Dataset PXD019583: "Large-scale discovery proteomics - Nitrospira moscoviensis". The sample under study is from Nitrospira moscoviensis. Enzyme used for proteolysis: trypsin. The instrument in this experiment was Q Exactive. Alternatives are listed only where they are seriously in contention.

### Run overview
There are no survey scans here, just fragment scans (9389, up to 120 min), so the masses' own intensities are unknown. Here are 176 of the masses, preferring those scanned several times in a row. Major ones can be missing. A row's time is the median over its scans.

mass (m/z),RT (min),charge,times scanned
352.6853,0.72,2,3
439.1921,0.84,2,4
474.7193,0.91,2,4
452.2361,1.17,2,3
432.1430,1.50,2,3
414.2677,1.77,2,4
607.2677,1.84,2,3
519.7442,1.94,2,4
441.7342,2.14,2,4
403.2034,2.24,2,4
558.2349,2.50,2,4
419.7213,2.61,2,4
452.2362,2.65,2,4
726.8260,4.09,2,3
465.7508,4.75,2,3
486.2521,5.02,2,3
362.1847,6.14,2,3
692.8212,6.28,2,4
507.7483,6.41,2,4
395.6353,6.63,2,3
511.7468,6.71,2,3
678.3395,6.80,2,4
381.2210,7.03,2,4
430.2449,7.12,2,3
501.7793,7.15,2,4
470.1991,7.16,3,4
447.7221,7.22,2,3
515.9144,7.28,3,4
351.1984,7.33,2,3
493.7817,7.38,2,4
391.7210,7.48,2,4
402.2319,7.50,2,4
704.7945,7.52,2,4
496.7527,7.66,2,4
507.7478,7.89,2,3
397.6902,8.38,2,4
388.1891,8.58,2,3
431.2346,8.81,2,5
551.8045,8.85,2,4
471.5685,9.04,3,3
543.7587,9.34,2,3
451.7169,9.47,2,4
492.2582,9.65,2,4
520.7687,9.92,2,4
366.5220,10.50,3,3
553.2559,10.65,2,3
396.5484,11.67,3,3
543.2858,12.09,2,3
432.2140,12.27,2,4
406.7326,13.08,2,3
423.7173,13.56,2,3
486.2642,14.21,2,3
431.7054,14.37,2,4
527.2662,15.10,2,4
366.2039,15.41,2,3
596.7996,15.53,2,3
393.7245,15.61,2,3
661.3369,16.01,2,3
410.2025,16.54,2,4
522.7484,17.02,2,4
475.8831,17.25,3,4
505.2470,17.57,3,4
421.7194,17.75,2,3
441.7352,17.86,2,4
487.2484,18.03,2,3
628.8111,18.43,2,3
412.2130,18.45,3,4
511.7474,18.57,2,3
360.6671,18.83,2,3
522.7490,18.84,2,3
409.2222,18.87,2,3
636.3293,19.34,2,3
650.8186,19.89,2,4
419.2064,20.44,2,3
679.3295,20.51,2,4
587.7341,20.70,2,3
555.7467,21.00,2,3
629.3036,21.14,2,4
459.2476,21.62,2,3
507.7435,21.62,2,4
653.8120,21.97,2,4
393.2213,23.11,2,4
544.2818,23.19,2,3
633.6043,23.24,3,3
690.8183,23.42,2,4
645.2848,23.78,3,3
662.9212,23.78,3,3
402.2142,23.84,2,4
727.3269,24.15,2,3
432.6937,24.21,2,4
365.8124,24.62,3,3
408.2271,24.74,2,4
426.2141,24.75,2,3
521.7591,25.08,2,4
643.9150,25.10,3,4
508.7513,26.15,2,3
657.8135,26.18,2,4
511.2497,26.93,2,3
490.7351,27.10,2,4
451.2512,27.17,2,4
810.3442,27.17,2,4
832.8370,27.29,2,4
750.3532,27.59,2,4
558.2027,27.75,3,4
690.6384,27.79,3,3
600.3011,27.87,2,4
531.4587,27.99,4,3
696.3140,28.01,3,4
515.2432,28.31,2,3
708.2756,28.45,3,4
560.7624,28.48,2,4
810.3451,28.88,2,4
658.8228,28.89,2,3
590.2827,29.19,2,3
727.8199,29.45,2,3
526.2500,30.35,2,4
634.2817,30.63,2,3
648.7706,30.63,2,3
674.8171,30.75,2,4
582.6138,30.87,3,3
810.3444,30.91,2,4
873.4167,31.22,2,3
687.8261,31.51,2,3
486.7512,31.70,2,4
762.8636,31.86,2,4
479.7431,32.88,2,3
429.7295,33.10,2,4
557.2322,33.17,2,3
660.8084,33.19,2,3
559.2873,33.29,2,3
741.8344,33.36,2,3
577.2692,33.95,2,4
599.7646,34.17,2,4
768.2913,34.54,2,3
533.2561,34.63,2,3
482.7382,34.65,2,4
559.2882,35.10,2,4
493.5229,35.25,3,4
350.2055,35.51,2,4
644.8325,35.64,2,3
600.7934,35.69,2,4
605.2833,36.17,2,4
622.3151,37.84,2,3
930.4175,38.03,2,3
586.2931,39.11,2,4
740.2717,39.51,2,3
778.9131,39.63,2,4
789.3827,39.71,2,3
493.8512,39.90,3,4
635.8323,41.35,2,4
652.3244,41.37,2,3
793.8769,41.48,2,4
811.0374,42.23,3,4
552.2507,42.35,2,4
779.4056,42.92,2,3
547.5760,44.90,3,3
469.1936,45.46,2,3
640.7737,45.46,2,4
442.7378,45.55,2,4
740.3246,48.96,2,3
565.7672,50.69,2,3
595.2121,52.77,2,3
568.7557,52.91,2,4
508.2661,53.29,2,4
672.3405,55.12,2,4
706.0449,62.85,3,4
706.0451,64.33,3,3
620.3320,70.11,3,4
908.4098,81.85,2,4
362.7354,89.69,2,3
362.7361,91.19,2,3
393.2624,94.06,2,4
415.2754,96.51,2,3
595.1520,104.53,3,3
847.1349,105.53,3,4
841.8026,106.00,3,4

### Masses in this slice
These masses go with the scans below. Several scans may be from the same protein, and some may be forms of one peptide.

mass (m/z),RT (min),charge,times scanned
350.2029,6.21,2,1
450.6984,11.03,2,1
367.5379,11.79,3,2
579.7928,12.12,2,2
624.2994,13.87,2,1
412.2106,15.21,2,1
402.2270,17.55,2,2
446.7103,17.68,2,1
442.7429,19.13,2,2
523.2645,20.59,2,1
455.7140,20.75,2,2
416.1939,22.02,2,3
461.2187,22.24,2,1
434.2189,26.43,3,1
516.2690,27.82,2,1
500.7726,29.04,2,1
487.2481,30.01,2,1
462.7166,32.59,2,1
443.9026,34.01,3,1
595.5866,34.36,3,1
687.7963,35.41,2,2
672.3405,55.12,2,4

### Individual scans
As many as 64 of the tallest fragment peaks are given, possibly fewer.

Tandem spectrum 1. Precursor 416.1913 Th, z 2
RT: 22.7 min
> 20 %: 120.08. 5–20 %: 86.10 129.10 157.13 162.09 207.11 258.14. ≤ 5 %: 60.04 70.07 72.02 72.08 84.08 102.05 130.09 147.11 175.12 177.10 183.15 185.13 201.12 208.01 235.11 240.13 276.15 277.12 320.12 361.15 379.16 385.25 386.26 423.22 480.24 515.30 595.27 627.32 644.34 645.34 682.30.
Candidate: AYGSFMR
Confidence: favoured, 75%
Other candidates: anything else (outside chance, 25%)
Protein: Heat shock protein, Hsp20 family (NITMOv2_3932, A0A0K2GI74), if the peptide is right
Peaks accounted for: y1 +R = 175.12, b2 +AY = 235.11, b4 +GS = 379.16, b4-H2O = 361.15, a2 = 207.11, immonium S = 60.04, immonium F = 120.08

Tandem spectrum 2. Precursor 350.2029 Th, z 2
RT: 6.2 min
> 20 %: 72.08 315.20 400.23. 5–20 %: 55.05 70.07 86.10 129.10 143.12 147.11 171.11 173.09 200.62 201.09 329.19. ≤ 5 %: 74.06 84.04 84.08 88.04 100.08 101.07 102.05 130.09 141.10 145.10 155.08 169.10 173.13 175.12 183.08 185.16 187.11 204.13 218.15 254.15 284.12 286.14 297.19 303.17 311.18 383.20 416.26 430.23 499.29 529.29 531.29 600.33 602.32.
Candidate: VAVDPAK
Confidence: secure, 99%
Protein: 2Fe-2S ferredoxin (fdxB, A0A0K2GI98)
Peaks accounted for: y1 +K = 147.11, y2 +A = 218.15, y3 +P = 315.20, y4 +D = 430.23, y5 +V = 529.29, y6 +A = 600.33, b2 +VA = 171.11, y1-H2O = 129.10, y1-NH3 = 130.09, y3-H2O = 297.19, a2 = 143.12, internal PA-CO = 141.10, internal PA = 169.10, internal DPA = 284.12, internal AVD = 286.14, immonium P = 70.07, immonium V = 72.08, immonium K-NH3 = 84.08, immonium D = 88.04

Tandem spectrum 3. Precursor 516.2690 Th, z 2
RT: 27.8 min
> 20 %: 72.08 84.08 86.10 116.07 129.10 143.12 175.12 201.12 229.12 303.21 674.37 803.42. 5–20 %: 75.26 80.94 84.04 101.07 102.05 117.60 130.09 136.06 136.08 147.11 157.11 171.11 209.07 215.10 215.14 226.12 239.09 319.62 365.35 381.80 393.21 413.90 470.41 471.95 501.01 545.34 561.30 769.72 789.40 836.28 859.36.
Candidate: DLEELEKR
Confidence: secure, 98%
Protein: Heat shock protein, Hsp20 family (NITMOv2_3932, A0A0K2GI74)
Peaks accounted for: y1 +R = 175.12, y2 +K = 303.21, y4 +LE = 545.34, y5 +E = 674.37, y6 +E = 803.42, b2 +DL = 229.12, y1-H2O = 157.11, y6-H2O²⁺ = 393.21, a2 = 201.12, immonium E-H2O = 84.04, immonium K-NH3 = 84.08, immonium L/I = 86.10, immonium E = 102.05

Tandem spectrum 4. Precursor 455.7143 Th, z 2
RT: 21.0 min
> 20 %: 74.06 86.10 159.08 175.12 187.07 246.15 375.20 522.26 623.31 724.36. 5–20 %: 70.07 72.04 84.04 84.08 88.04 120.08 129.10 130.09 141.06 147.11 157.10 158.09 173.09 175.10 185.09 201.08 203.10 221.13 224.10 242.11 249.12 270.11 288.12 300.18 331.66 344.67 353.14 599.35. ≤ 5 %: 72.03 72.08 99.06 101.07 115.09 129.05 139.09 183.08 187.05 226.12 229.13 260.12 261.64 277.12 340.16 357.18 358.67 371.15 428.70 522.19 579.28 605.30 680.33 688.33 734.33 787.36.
Candidate: DATTFEAR
Confidence: secure, 99%
Protein: Putative Heavy metal efflux system, membrane fusion protein (NITMOv2_2615, A0A0K2GDK0)
Peaks accounted for: y1 +R = 175.12, y2 +A = 246.15, y3 +E = 375.20, y4 +F = 522.26, y4²⁺ = 261.64, y5 +T = 623.31, y6 +T = 724.36, b2 +DA = 187.07, b3 +T = 288.12, y1-NH3 = 158.09, y2-NH3 = 229.13, y3-H2O = 357.18, y5-H2O = 605.30, b3-H2O = 270.11, b4-H2O = 371.15, a1 = 88.04, a2 = 159.08, a3 = 260.12, internal AT = 173.09, internal EA-H2O = 183.08, internal TT-H2O = 185.09, internal EA = 201.08, internal TT = 203.10, internal TF-CO = 221.13, internal TF = 249.12, internal FE = 277.12, immonium T = 74.06, immonium E-H2O = 84.04, immonium F = 120.08

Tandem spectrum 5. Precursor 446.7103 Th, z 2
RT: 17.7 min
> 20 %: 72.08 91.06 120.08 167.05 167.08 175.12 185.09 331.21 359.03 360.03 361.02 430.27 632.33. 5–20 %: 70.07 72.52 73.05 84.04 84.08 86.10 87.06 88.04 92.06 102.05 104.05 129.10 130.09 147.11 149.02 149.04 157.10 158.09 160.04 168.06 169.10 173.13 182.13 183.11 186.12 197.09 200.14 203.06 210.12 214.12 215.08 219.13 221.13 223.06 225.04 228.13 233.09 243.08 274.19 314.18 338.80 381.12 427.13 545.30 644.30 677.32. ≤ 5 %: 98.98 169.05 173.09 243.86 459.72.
Candidate: EMSDVGVR
Confidence: secure, 99%
Protein: Farnesyl-diphosphate farnesyltransferase (NITMOv2_1134, A0A0K2G9E9)
Peaks accounted for: y1 +R = 175.12, y2 +V = 274.19, y3 +G = 331.21, y4 +V = 430.27, y5 +D = 545.30, y6 +S = 632.33, y1-NH3 = 158.09, y3-NH3 = 314.18, b2-H2O = 243.08, a1 = 102.05, a2 = 233.09, immonium V = 72.08, immonium E-H2O = 84.04, immonium D = 88.04, immonium M = 104.05

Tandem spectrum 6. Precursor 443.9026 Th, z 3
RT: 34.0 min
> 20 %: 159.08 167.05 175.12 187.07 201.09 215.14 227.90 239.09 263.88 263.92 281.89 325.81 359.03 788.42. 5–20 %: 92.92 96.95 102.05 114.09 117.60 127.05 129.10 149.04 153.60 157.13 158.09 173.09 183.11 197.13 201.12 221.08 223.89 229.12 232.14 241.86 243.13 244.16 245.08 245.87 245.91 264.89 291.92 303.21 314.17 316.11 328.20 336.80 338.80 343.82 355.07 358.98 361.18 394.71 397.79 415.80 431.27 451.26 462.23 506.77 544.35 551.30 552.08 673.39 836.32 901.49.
Candidate: LDAELN[Deamidated]ELQKR
Confidence: secure, 99%
Protein: DUF465 domain-containing protein (NITMOv2_1470, A0A0K2GBD3)
Peaks accounted for: y1 +R = 175.12, y2 +K = 303.21, y3 +Q = 431.27, y4 +L = 544.35, y5 +E = 673.39, y6 +N[Deamidated] = 788.42, y6²⁺ = 394.71, y7 +L = 901.49, y7²⁺ = 451.26, y9²⁺ +AE = 551.30, b2 +LD = 229.12, y1-NH3 = 158.09, y5-H2O²⁺ = 328.20, y8-H2O²⁺ = 506.77, a2 = 201.12, internal AEL = 314.17, internal DAE = 316.11, immonium E = 102.05

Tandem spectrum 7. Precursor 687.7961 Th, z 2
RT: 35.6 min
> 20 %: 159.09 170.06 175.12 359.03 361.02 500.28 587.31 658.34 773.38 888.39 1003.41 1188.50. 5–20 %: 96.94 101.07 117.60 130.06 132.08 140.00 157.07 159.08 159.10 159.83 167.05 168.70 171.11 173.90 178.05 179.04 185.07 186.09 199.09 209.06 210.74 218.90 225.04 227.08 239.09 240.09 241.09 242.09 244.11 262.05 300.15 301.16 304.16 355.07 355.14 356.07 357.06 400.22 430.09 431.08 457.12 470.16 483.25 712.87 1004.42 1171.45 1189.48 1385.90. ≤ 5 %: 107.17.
Candidate: WGQDDDASPVER
Confidence: secure, 99%
Protein: Ribosome hibernation promoting factor (NITMOv2_1239, A0A0K2GAN6)
Peaks accounted for: y1 +R = 175.12, y2 +E = 304.16, y4 +PV = 500.28, y5 +S = 587.31, y6 +A = 658.34, y7 +D = 773.38, y8 +D = 888.39, y9 +D = 1003.41, y11 +GQ = 1188.50, b2 +WG = 244.11, y4-NH3 = 483.25, b3-NH3 = 355.14, b4-NH3 = 470.16, internal GQ = 186.09, immonium Q = 101.07, immonium W = 159.09

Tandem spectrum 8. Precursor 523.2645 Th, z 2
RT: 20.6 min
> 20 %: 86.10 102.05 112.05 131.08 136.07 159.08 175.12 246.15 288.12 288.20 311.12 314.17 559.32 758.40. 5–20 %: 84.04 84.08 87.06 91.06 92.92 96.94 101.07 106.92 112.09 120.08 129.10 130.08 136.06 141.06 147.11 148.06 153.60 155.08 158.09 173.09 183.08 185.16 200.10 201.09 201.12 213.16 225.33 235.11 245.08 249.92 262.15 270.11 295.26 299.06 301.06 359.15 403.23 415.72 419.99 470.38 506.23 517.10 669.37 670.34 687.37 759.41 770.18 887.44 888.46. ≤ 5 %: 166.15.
Candidate: SAEAQGVDIR
Confidence: secure, 99%
Protein: 2Fe-2S ferredoxin (fdx, A0A0K2GIL7)
Peaks accounted for: y1 +R = 175.12, y2 +I = 288.20, y3 +D = 403.23, y5 +GV = 559.32, y6 +Q = 687.37, y7 +A = 758.40, y8 +E = 887.44, b2 +SA = 159.08, b3 +E = 288.12, b4 +A = 359.15, y1-NH3 = 158.09, y6-NH3 = 670.34, b2-H2O = 141.06, b3-H2O = 270.11, a2 = 131.08, internal AE-CO = 173.09, internal AE-H2O = 183.08, internal AQ = 200.10, internal AE = 201.09, immonium E-H2O = 84.04, immonium L/I = 86.10, immonium Q = 101.07, immonium E = 102.05, immonium R-NH3 = 112.09

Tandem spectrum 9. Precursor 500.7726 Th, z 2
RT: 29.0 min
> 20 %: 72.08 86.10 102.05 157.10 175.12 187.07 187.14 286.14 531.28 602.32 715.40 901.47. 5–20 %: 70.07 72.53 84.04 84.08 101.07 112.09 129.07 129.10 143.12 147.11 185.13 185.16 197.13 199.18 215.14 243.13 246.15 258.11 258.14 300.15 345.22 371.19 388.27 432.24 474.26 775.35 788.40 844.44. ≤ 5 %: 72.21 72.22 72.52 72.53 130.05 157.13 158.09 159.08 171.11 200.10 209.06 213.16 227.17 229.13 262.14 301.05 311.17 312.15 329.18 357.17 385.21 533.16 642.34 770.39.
Candidate: VGELAGEVAR
Confidence: secure, 99%
Protein: SWIM-type domain-containing protein (NITMOv2_0263, A0A0K2G7W1)
Peaks accounted for: y1 +R = 175.12, y2 +A = 246.15, y3 +V = 345.22, y4 +E = 474.26, y5 +G = 531.28, y6 +A = 602.32, y7 +L = 715.40, y9 +GE = 901.47, b2 +VG = 157.10, b3 +E = 286.14, y1-NH3 = 158.09, y2-NH3 = 229.13, a2 = 129.10, a3 = 258.14, internal AG-CO = 101.07, internal AG = 129.07, internal VA-CO = 143.12, internal LA-CO = 157.13, internal GE-CO = 159.08, internal VA = 171.11, internal LA = 185.13, internal GE = 187.07, internal EL-CO = 215.14, internal EL = 243.13, internal AGE = 258.11, internal GEL = 300.15, internal GELA = 371.19, immonium V = 72.08, immonium E-H2O = 84.04, immonium L/I = 86.10, immonium E = 102.05, immonium R-NH3 = 112.09

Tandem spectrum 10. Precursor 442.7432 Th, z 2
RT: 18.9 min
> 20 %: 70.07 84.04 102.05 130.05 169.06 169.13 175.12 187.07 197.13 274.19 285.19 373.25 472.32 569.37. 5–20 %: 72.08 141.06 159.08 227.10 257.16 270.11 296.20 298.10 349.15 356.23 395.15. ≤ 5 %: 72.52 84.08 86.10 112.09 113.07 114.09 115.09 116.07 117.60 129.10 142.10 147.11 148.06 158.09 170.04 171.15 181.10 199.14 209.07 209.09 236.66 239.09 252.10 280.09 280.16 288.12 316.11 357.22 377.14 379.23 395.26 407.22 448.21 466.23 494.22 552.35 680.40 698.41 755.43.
Candidate: EGEPVVVR
Confidence: secure, 99%
Protein: Putative Heavy metal efflux system, membrane fusion protein (NITMOv2_2615, A0A0K2GDK0)
Peaks accounted for: y1 +R = 175.12, y2 +V = 274.19, y3 +V = 373.25, y4 +V = 472.32, y4²⁺ = 236.66, y5 +P = 569.37, y5²⁺ = 285.19, y6 +E = 698.41, y7 +G = 755.43, b2 +EG = 187.07, b3 +E = 316.11, y1-NH3 = 158.09, y2-NH3 = 257.16, y3-NH3 = 356.23, y5-NH3 = 552.35, y6-H2O = 680.40, b2-H2O = 169.06, b3-H2O = 298.10, b4-H2O = 395.15, b5-H2O = 494.22, a1 = 102.05, a2 = 159.08, a3 = 288.12, internal PV-CO = 169.13, internal VV-CO = 171.15, internal PV = 197.13, internal VV = 199.14, internal EP-H2O = 209.09, internal EP = 227.10, internal PVV = 296.20, internal PVVV = 395.26, immonium P = 70.07, immonium V = 72.08, immonium E-H2O = 84.04, immonium R-NH3 = 112.09

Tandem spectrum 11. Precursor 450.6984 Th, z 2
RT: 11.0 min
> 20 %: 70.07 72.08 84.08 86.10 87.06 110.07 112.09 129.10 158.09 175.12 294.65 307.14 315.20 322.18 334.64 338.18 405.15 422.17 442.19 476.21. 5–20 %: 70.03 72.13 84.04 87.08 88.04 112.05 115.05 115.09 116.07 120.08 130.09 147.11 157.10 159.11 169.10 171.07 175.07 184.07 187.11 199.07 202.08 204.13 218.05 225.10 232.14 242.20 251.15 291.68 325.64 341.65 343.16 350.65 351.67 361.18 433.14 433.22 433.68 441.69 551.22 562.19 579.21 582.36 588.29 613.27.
Candidate: [Gln->pyro-Glu]-QSNHEFR
Confidence: probable, 90%
Protein: DUF465 domain-containing protein (NITMOv2_1470, A0A0K2GBD3)
Peaks accounted for: y1 +R = 175.12, y2 +F = 322.18, y4 +HE = 588.29, y4²⁺ = 294.65, y5²⁺ +N = 351.67, b2 +[Gln->pyro-Glu]-QS = 199.07, b5 +NHE = 579.21, y1-NH3 = 158.09, y3-H2O = 433.22, y5-NH3²⁺ = 343.16, b4-NH3 = 433.14, b5-NH3 = 562.19, a1 = 84.04, a2 = 171.07, a5 = 551.22, prec-H2O²⁺ = 441.69, prec-NH3²⁺ = 442.19, immonium N = 87.06, immonium H = 110.07, immonium R-NH3 = 112.09, immonium F = 120.08

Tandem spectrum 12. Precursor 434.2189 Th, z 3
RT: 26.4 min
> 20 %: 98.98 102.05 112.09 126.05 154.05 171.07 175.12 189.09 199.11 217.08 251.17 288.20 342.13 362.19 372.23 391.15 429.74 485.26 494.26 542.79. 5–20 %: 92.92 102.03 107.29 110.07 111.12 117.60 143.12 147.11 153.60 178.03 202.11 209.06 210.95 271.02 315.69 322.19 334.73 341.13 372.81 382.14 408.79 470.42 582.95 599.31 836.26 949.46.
Candidate: SEPEDIEAVRR
Confidence: secure, 99%
Protein: Chemotaxis methyl-accepting receptor HlyB-like 4HB MCP domain-containing protein (NITMOv2_4295, A0A0K2GJ58)
Peaks accounted for: y1 +R = 175.12, y4²⁺ +AVR = 251.17, y5²⁺ +E = 315.69, y6²⁺ +I = 372.23, y7²⁺ +D = 429.74, y8²⁺ +E = 494.26, y9²⁺ +P = 542.79, y9³⁺ = 362.19, b2 +SE = 217.08, y8-H2O²⁺ = 485.26, a2 = 189.09, internal PED = 342.13, immonium E = 102.05, immonium R-NH3 = 112.09

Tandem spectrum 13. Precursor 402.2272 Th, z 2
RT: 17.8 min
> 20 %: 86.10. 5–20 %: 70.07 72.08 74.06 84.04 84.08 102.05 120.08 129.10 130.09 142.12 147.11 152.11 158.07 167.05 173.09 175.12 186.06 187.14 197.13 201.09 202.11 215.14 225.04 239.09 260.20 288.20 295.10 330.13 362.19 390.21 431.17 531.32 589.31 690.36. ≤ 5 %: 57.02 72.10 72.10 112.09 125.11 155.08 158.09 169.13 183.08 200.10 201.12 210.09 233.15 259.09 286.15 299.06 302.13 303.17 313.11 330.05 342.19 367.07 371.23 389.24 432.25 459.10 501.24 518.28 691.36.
Candidate: LTAEEIK
Confidence: secure, 99%
Protein: Putative Heavy metal efflux system, membrane fusion protein (NITMOv2_2615, A0A0K2GDK0)
Peaks accounted for: y1 +K = 147.11, y2 +I = 260.20, y3 +E = 389.24, y4 +E = 518.28, y5 +A = 589.31, y6 +T = 690.36, b2 +LT = 215.14, y1-H2O = 129.10, y1-NH3 = 130.09, y3-H2O = 371.23, b2-H2O = 197.13, a2 = 187.14, internal TAE = 302.13, internal AEE = 330.13, internal TAEE = 431.17, immonium T = 74.06, immonium E-H2O = 84.04, immonium K-NH3 = 84.08, immonium L/I = 86.10, immonium E = 102.05

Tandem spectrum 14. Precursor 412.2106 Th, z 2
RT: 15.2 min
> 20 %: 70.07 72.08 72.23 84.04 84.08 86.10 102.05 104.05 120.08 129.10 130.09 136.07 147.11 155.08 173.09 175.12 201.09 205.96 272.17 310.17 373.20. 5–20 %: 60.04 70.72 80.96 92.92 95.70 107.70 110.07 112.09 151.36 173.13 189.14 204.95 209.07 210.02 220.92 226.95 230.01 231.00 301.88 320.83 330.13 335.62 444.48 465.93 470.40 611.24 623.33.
Candidate: AEEALYK
Confidence: outside chance, 35%
Other candidates: anything else (favoured, 65%)
Protein: Putative Transposon Tn7 transposition protein TnsB (NITMOv2_4279, A0A0K2GI96), if the peptide is right
Peaks accounted for: y1 +K = 147.11, y2 +Y = 310.17, y5 +EAL = 623.33, b2 +AE = 201.09, b3 +E = 330.13, y1-H2O = 129.10, y1-NH3 = 130.09, a2 = 173.09, immonium E-H2O = 84.04, immonium K-NH3 = 84.08, immonium L/I = 86.10, immonium E = 102.05, immonium Y = 136.07

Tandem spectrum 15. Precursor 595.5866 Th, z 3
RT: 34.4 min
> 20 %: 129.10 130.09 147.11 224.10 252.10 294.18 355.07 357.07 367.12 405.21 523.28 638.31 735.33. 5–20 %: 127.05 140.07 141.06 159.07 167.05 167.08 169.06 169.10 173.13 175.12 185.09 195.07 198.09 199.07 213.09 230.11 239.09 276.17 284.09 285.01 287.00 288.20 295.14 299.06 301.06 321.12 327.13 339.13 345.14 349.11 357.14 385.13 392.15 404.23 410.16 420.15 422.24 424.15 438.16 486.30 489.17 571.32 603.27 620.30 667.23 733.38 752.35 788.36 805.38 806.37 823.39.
Candidate: not identified

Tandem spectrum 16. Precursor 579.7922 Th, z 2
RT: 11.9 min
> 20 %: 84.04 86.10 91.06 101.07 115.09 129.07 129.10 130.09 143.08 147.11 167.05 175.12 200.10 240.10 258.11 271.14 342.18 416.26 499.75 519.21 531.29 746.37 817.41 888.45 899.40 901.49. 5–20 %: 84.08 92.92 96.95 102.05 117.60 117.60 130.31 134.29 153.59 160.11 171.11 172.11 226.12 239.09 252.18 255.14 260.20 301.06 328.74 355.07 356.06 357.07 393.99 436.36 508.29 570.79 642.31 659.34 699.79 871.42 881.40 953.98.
Candidate: AAQAASQDLQR
Confidence: secure, 99%
Protein: SWIM-type domain-containing protein (NITMOv2_0263, A0A0K2G7W1)
Peaks accounted for: y1 +R = 175.12, y3 +LQ = 416.26, y4 +D = 531.29, y5 +Q = 659.34, y6 +S = 746.37, y7 +A = 817.41, y8 +A = 888.45, b2 +AA = 143.08, b3 +Q = 271.14, b4 +A = 342.18, y8-NH3 = 871.42, y9-H2O²⁺ = 499.75, a2 = 115.09, prec-H2O²⁺ = 570.79, immonium Q-NH3 = 84.04, immonium L/I = 86.10, immonium Q = 101.07

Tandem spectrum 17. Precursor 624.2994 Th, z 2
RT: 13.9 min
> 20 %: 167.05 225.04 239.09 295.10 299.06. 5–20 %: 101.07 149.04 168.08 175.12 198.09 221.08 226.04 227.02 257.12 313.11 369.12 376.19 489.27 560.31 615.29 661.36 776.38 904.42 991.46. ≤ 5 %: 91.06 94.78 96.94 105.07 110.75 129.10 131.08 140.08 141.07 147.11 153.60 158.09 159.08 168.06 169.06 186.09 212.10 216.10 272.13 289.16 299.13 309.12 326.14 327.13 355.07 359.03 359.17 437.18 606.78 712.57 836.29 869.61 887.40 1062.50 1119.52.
Candidate: QGASQDTALSNR
Confidence: secure, 99%
Protein: Ferric uptake regulation protein (perR, A0A0K2GEP7)
Peaks accounted for: y1 +R = 175.12, y2 +N = 289.16, y3 +S = 376.19, y4 +L = 489.27, y5 +A = 560.31, y6 +T = 661.36, y7 +D = 776.38, y11 = 1119.52, b2 +QG = 186.09, b3 +A = 257.12, y2-NH3 = 272.13, y3-NH3 = 359.17, b2-H2O = 168.08, b2-NH3 = 169.06, b4-H2O = 326.14, b4-NH3 = 327.13, a1 = 101.07, a2 = 158.09, prec-H2O²⁺ = 615.29, internal GAS-H2O = 198.09, internal GAS = 216.10

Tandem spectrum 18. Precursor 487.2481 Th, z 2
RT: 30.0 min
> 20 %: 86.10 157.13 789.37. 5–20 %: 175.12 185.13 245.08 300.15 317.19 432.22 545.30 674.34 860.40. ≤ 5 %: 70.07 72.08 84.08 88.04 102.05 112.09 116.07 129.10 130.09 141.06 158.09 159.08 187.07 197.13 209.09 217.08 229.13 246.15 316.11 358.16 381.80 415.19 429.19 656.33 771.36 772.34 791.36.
Candidate: LADELDAAR
Confidence: secure, 99%
Protein: Putative Outer membrane protein, OmpA/MotB family (NITMOv2_0198, A0A0K2G6R5)
Peaks accounted for: y1 +R = 175.12, y2 +A = 246.15, y3 +A = 317.19, y4 +D = 432.22, y5 +L = 545.30, y6 +E = 674.34, y7 +D = 789.37, y8 +A = 860.40, b2 +LA = 185.13, b3 +D = 300.15, b4 +E = 429.19, y1-NH3 = 158.09, y2-NH3 = 229.13, y4-NH3 = 415.19, y6-H2O = 656.33, y7-H2O = 771.36, y7-NH3 = 772.34, a2 = 157.13, internal AD-CO = 159.08, internal AD = 187.07, internal DE-CO = 217.08, internal DE = 245.08, internal ADE = 316.11, internal DEL = 358.16, immonium L/I = 86.10, immonium D = 88.04, immonium E = 102.05, immonium R-NH3 = 112.09

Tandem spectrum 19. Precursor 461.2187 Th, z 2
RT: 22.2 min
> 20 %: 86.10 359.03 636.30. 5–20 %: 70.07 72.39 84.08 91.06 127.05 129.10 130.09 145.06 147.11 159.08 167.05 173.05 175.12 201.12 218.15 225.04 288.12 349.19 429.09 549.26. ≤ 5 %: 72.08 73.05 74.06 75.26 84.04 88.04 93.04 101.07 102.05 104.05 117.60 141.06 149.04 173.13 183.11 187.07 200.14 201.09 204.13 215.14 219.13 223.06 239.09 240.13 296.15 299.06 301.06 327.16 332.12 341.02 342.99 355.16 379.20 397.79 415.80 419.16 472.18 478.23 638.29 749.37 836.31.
Candidate: GDLSAEMAK
Confidence: secure, 99%
Protein: Putative Outer membrane protein, OmpA/MotB family (NITMOv2_0198, A0A0K2G6R5)
Peaks accounted for: y1 +K = 147.11, y2 +A = 218.15, y3 +M = 349.19, y4 +E = 478.23, y5 +A = 549.26, y6 +S = 636.30, y7 +L = 749.37, b2 +GD = 173.05, y1-H2O = 129.10, y1-NH3 = 130.09, y2-H2O = 200.14, y2-NH3 = 201.12, b4-H2O = 355.16, a2 = 145.06, internal SA-H2O = 141.06, internal SA = 159.08, internal AE = 201.09, internal SAE = 288.12, internal AEM = 332.12, internal SAEM = 419.16, immonium E-H2O = 84.04, immonium K-NH3 = 84.08, immonium L/I = 86.10, immonium D = 88.04, immonium E = 102.05, immonium M = 104.05

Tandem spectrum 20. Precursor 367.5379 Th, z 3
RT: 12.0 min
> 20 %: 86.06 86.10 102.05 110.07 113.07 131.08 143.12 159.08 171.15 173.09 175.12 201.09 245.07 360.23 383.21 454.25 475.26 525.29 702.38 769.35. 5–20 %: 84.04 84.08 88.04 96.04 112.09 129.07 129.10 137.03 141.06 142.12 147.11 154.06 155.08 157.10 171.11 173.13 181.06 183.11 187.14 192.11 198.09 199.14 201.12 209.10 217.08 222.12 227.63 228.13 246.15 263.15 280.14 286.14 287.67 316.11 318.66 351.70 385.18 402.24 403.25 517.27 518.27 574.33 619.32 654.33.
Candidate: AEVVGAVN[Deamidated]GKR
Confidence: secure, 99%
Protein: Ribosome hibernation promoting factor (NITMOv2_1239, A0A0K2GAN6)
Peaks accounted for: y1 +R = 175.12, y3 +GK = 360.23, y4 +N[Deamidated] = 475.26, y5 +V = 574.33, y5²⁺ = 287.67, y7 +GA = 702.38, y7²⁺ = 351.70, b2 +AE = 201.09, a2 = 173.09, internal VGA = 228.13, internal AVN[Deamidated] = 286.14, immonium E-H2O = 84.04, immonium K-NH3 = 84.08, immonium E = 102.05, immonium R-NH3 = 112.09

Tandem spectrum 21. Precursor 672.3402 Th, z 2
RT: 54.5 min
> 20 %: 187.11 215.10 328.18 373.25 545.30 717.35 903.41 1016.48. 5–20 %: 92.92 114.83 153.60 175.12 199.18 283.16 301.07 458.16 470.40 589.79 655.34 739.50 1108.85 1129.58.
Candidate: DVLIGEGN[Deamidated]GDVVR
Confidence: secure, 98%
Protein: Putative Heavy metal efflux system, membrane fusion protein (NITMOv2_2615, A0A0K2GDK0)
Peaks accounted for: y1 +R = 175.12, y3 +VV = 373.25, y5 +GD = 545.30, y7 +GN[Deamidated] = 717.35, y9 +GE = 903.41, y10 +I = 1016.48, y11 +L = 1129.58, b2 +DV = 215.10, b3 +L = 328.18, a2 = 187.11

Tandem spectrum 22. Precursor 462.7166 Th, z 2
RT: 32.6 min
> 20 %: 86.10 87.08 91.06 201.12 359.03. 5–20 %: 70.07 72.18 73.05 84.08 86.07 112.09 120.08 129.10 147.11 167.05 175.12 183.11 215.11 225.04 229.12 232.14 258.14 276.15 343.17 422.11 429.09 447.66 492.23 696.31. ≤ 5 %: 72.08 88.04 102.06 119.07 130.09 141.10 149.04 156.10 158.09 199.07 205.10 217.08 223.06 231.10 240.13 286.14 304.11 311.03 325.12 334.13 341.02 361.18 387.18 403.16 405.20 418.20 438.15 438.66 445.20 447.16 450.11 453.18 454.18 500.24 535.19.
Candidate: DLGFSEEK
Confidence: secure, 99%
Protein: HigA2-like helix-turn-helix domain-containing protein (NITMOv2_4364, A0A0K2GIG5)
Peaks accounted for: y1 +K = 147.11, y2 +E = 276.15, y3 +E = 405.20, y4 +S = 492.23, y6 +GF = 696.31, b2 +DL = 229.12, y1-H2O = 129.10, y1-NH3 = 130.09, y3-H2O = 387.18, a1 = 88.04, a2 = 201.12, a3 = 258.14, immonium K-NH3 = 84.08, immonium L/I = 86.10, immonium E = 102.06, immonium F = 120.08

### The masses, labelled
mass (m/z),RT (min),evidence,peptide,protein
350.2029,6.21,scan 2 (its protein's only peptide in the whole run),VAVDPAK,fdxB (rests on one peptide)
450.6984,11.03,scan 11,[Gln->pyro-Glu]-QSNHEFR,DUF465 domain-containing protein (A0A0K2GBD3)
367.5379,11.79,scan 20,AEVVGAVN[Deamidated]GKR,Ribosome hibernation promoting factor (A0A0K2GAN6)
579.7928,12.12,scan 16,AAQAASQDLQR,SWIM-type domain-containing protein (A0A0K2G7W1)
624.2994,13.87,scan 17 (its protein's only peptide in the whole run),QGASQDTALSNR,perR (rests on one peptide)
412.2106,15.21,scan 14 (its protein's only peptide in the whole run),AEEALYK (only a guess),"Putative Transposon Tn7 transposition protein TnsB (A0A0K2GI96), if the peptide is right (rests on one peptide)"
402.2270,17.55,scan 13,LTAEEIK,"Putative Heavy metal efflux system, membrane fusion protein (A0A0K2GDK0)"
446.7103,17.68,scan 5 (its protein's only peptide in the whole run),EMSDVGVR,Farnesyl-diphosphate farnesyltransferase (A0A0K2G9E9) (rests on one peptide)
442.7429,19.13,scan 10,EGEPVVVR,"Putative Heavy metal efflux system, membrane fusion protein (A0A0K2GDK0)"
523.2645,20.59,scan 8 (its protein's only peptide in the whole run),SAEAQGVDIR,fdx (rests on one peptide)
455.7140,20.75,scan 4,DATTFEAR,"Putative Heavy metal efflux system, membrane fusion protein (A0A0K2GDK0)"
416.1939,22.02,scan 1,AYGSFMR (uncertain),"Heat shock protein, Hsp20 family (A0A0K2GI74), if the peptide is right"
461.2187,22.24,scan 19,GDLSAEMAK,"Putative Outer membrane protein, OmpA/MotB family (A0A0K2G6R5)"
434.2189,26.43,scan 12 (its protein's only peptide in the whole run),SEPEDIEAVRR,Chemotaxis methyl-accepting receptor HlyB-like 4HB MCP domain-containing protein (A0A0K2GJ58) (rests on one peptide)
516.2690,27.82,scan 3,DLEELEKR,"Heat shock protein, Hsp20 family (A0A0K2GI74)"
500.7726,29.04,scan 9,VGELAGEVAR,SWIM-type domain-containing protein (A0A0K2G7W1)
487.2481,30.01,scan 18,LADELDAAR,"Putative Outer membrane protein, OmpA/MotB family (A0A0K2G6R5)"
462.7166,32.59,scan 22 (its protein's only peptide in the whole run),DLGFSEEK,HigA2-like helix-turn-helix domain-containing protein (A0A0K2GIG5) (rests on one peptide)
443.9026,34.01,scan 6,LDAELN[Deamidated]ELQKR,DUF465 domain-containing protein (A0A0K2GBD3)
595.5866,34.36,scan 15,unassigned,-
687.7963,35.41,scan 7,WGQDDDASPVER,Ribosome hibernation promoting factor (A0A0K2GAN6)
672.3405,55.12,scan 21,DVLIGEGN[Deamidated]GDVVR,"Putative Heavy metal efflux system, membrane fusion protein (A0A0K2GDK0)"

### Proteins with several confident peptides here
- Scans 4, 10, 13 and 21: 4 peptides of Putative Heavy metal efflux system, membrane fusion protein (NITMOv2_2615, A0A0K2GDK0). These scans cover residues 90-96, 394-414 and 421-428 of its 442 residues.
- Scans 6 and 11: 2 peptides of DUF465 domain-containing protein (NITMOv2_1470, A0A0K2GBD3). These scans cover residues 13-19 and 28-38 of its 80 residues.
- Scans 7 and 20: 2 peptides of Ribosome hibernation promoting factor (NITMOv2_1239, A0A0K2GAN6). These scans cover residues 50-60 and 113-124 of its 186 residues.
- Scans 9 and 16: 2 peptides of SWIM-type domain-containing protein (NITMOv2_0263, A0A0K2G7W1). These scans cover residues 228-238 and 250-259 of its 302 residues.
- Scans 18 and 19: 2 peptides of Putative Outer membrane protein, OmpA/MotB family (NITMOv2_0198, A0A0K2G6R5). These scans cover residues 64-72 and 260-268 of its 415 residues.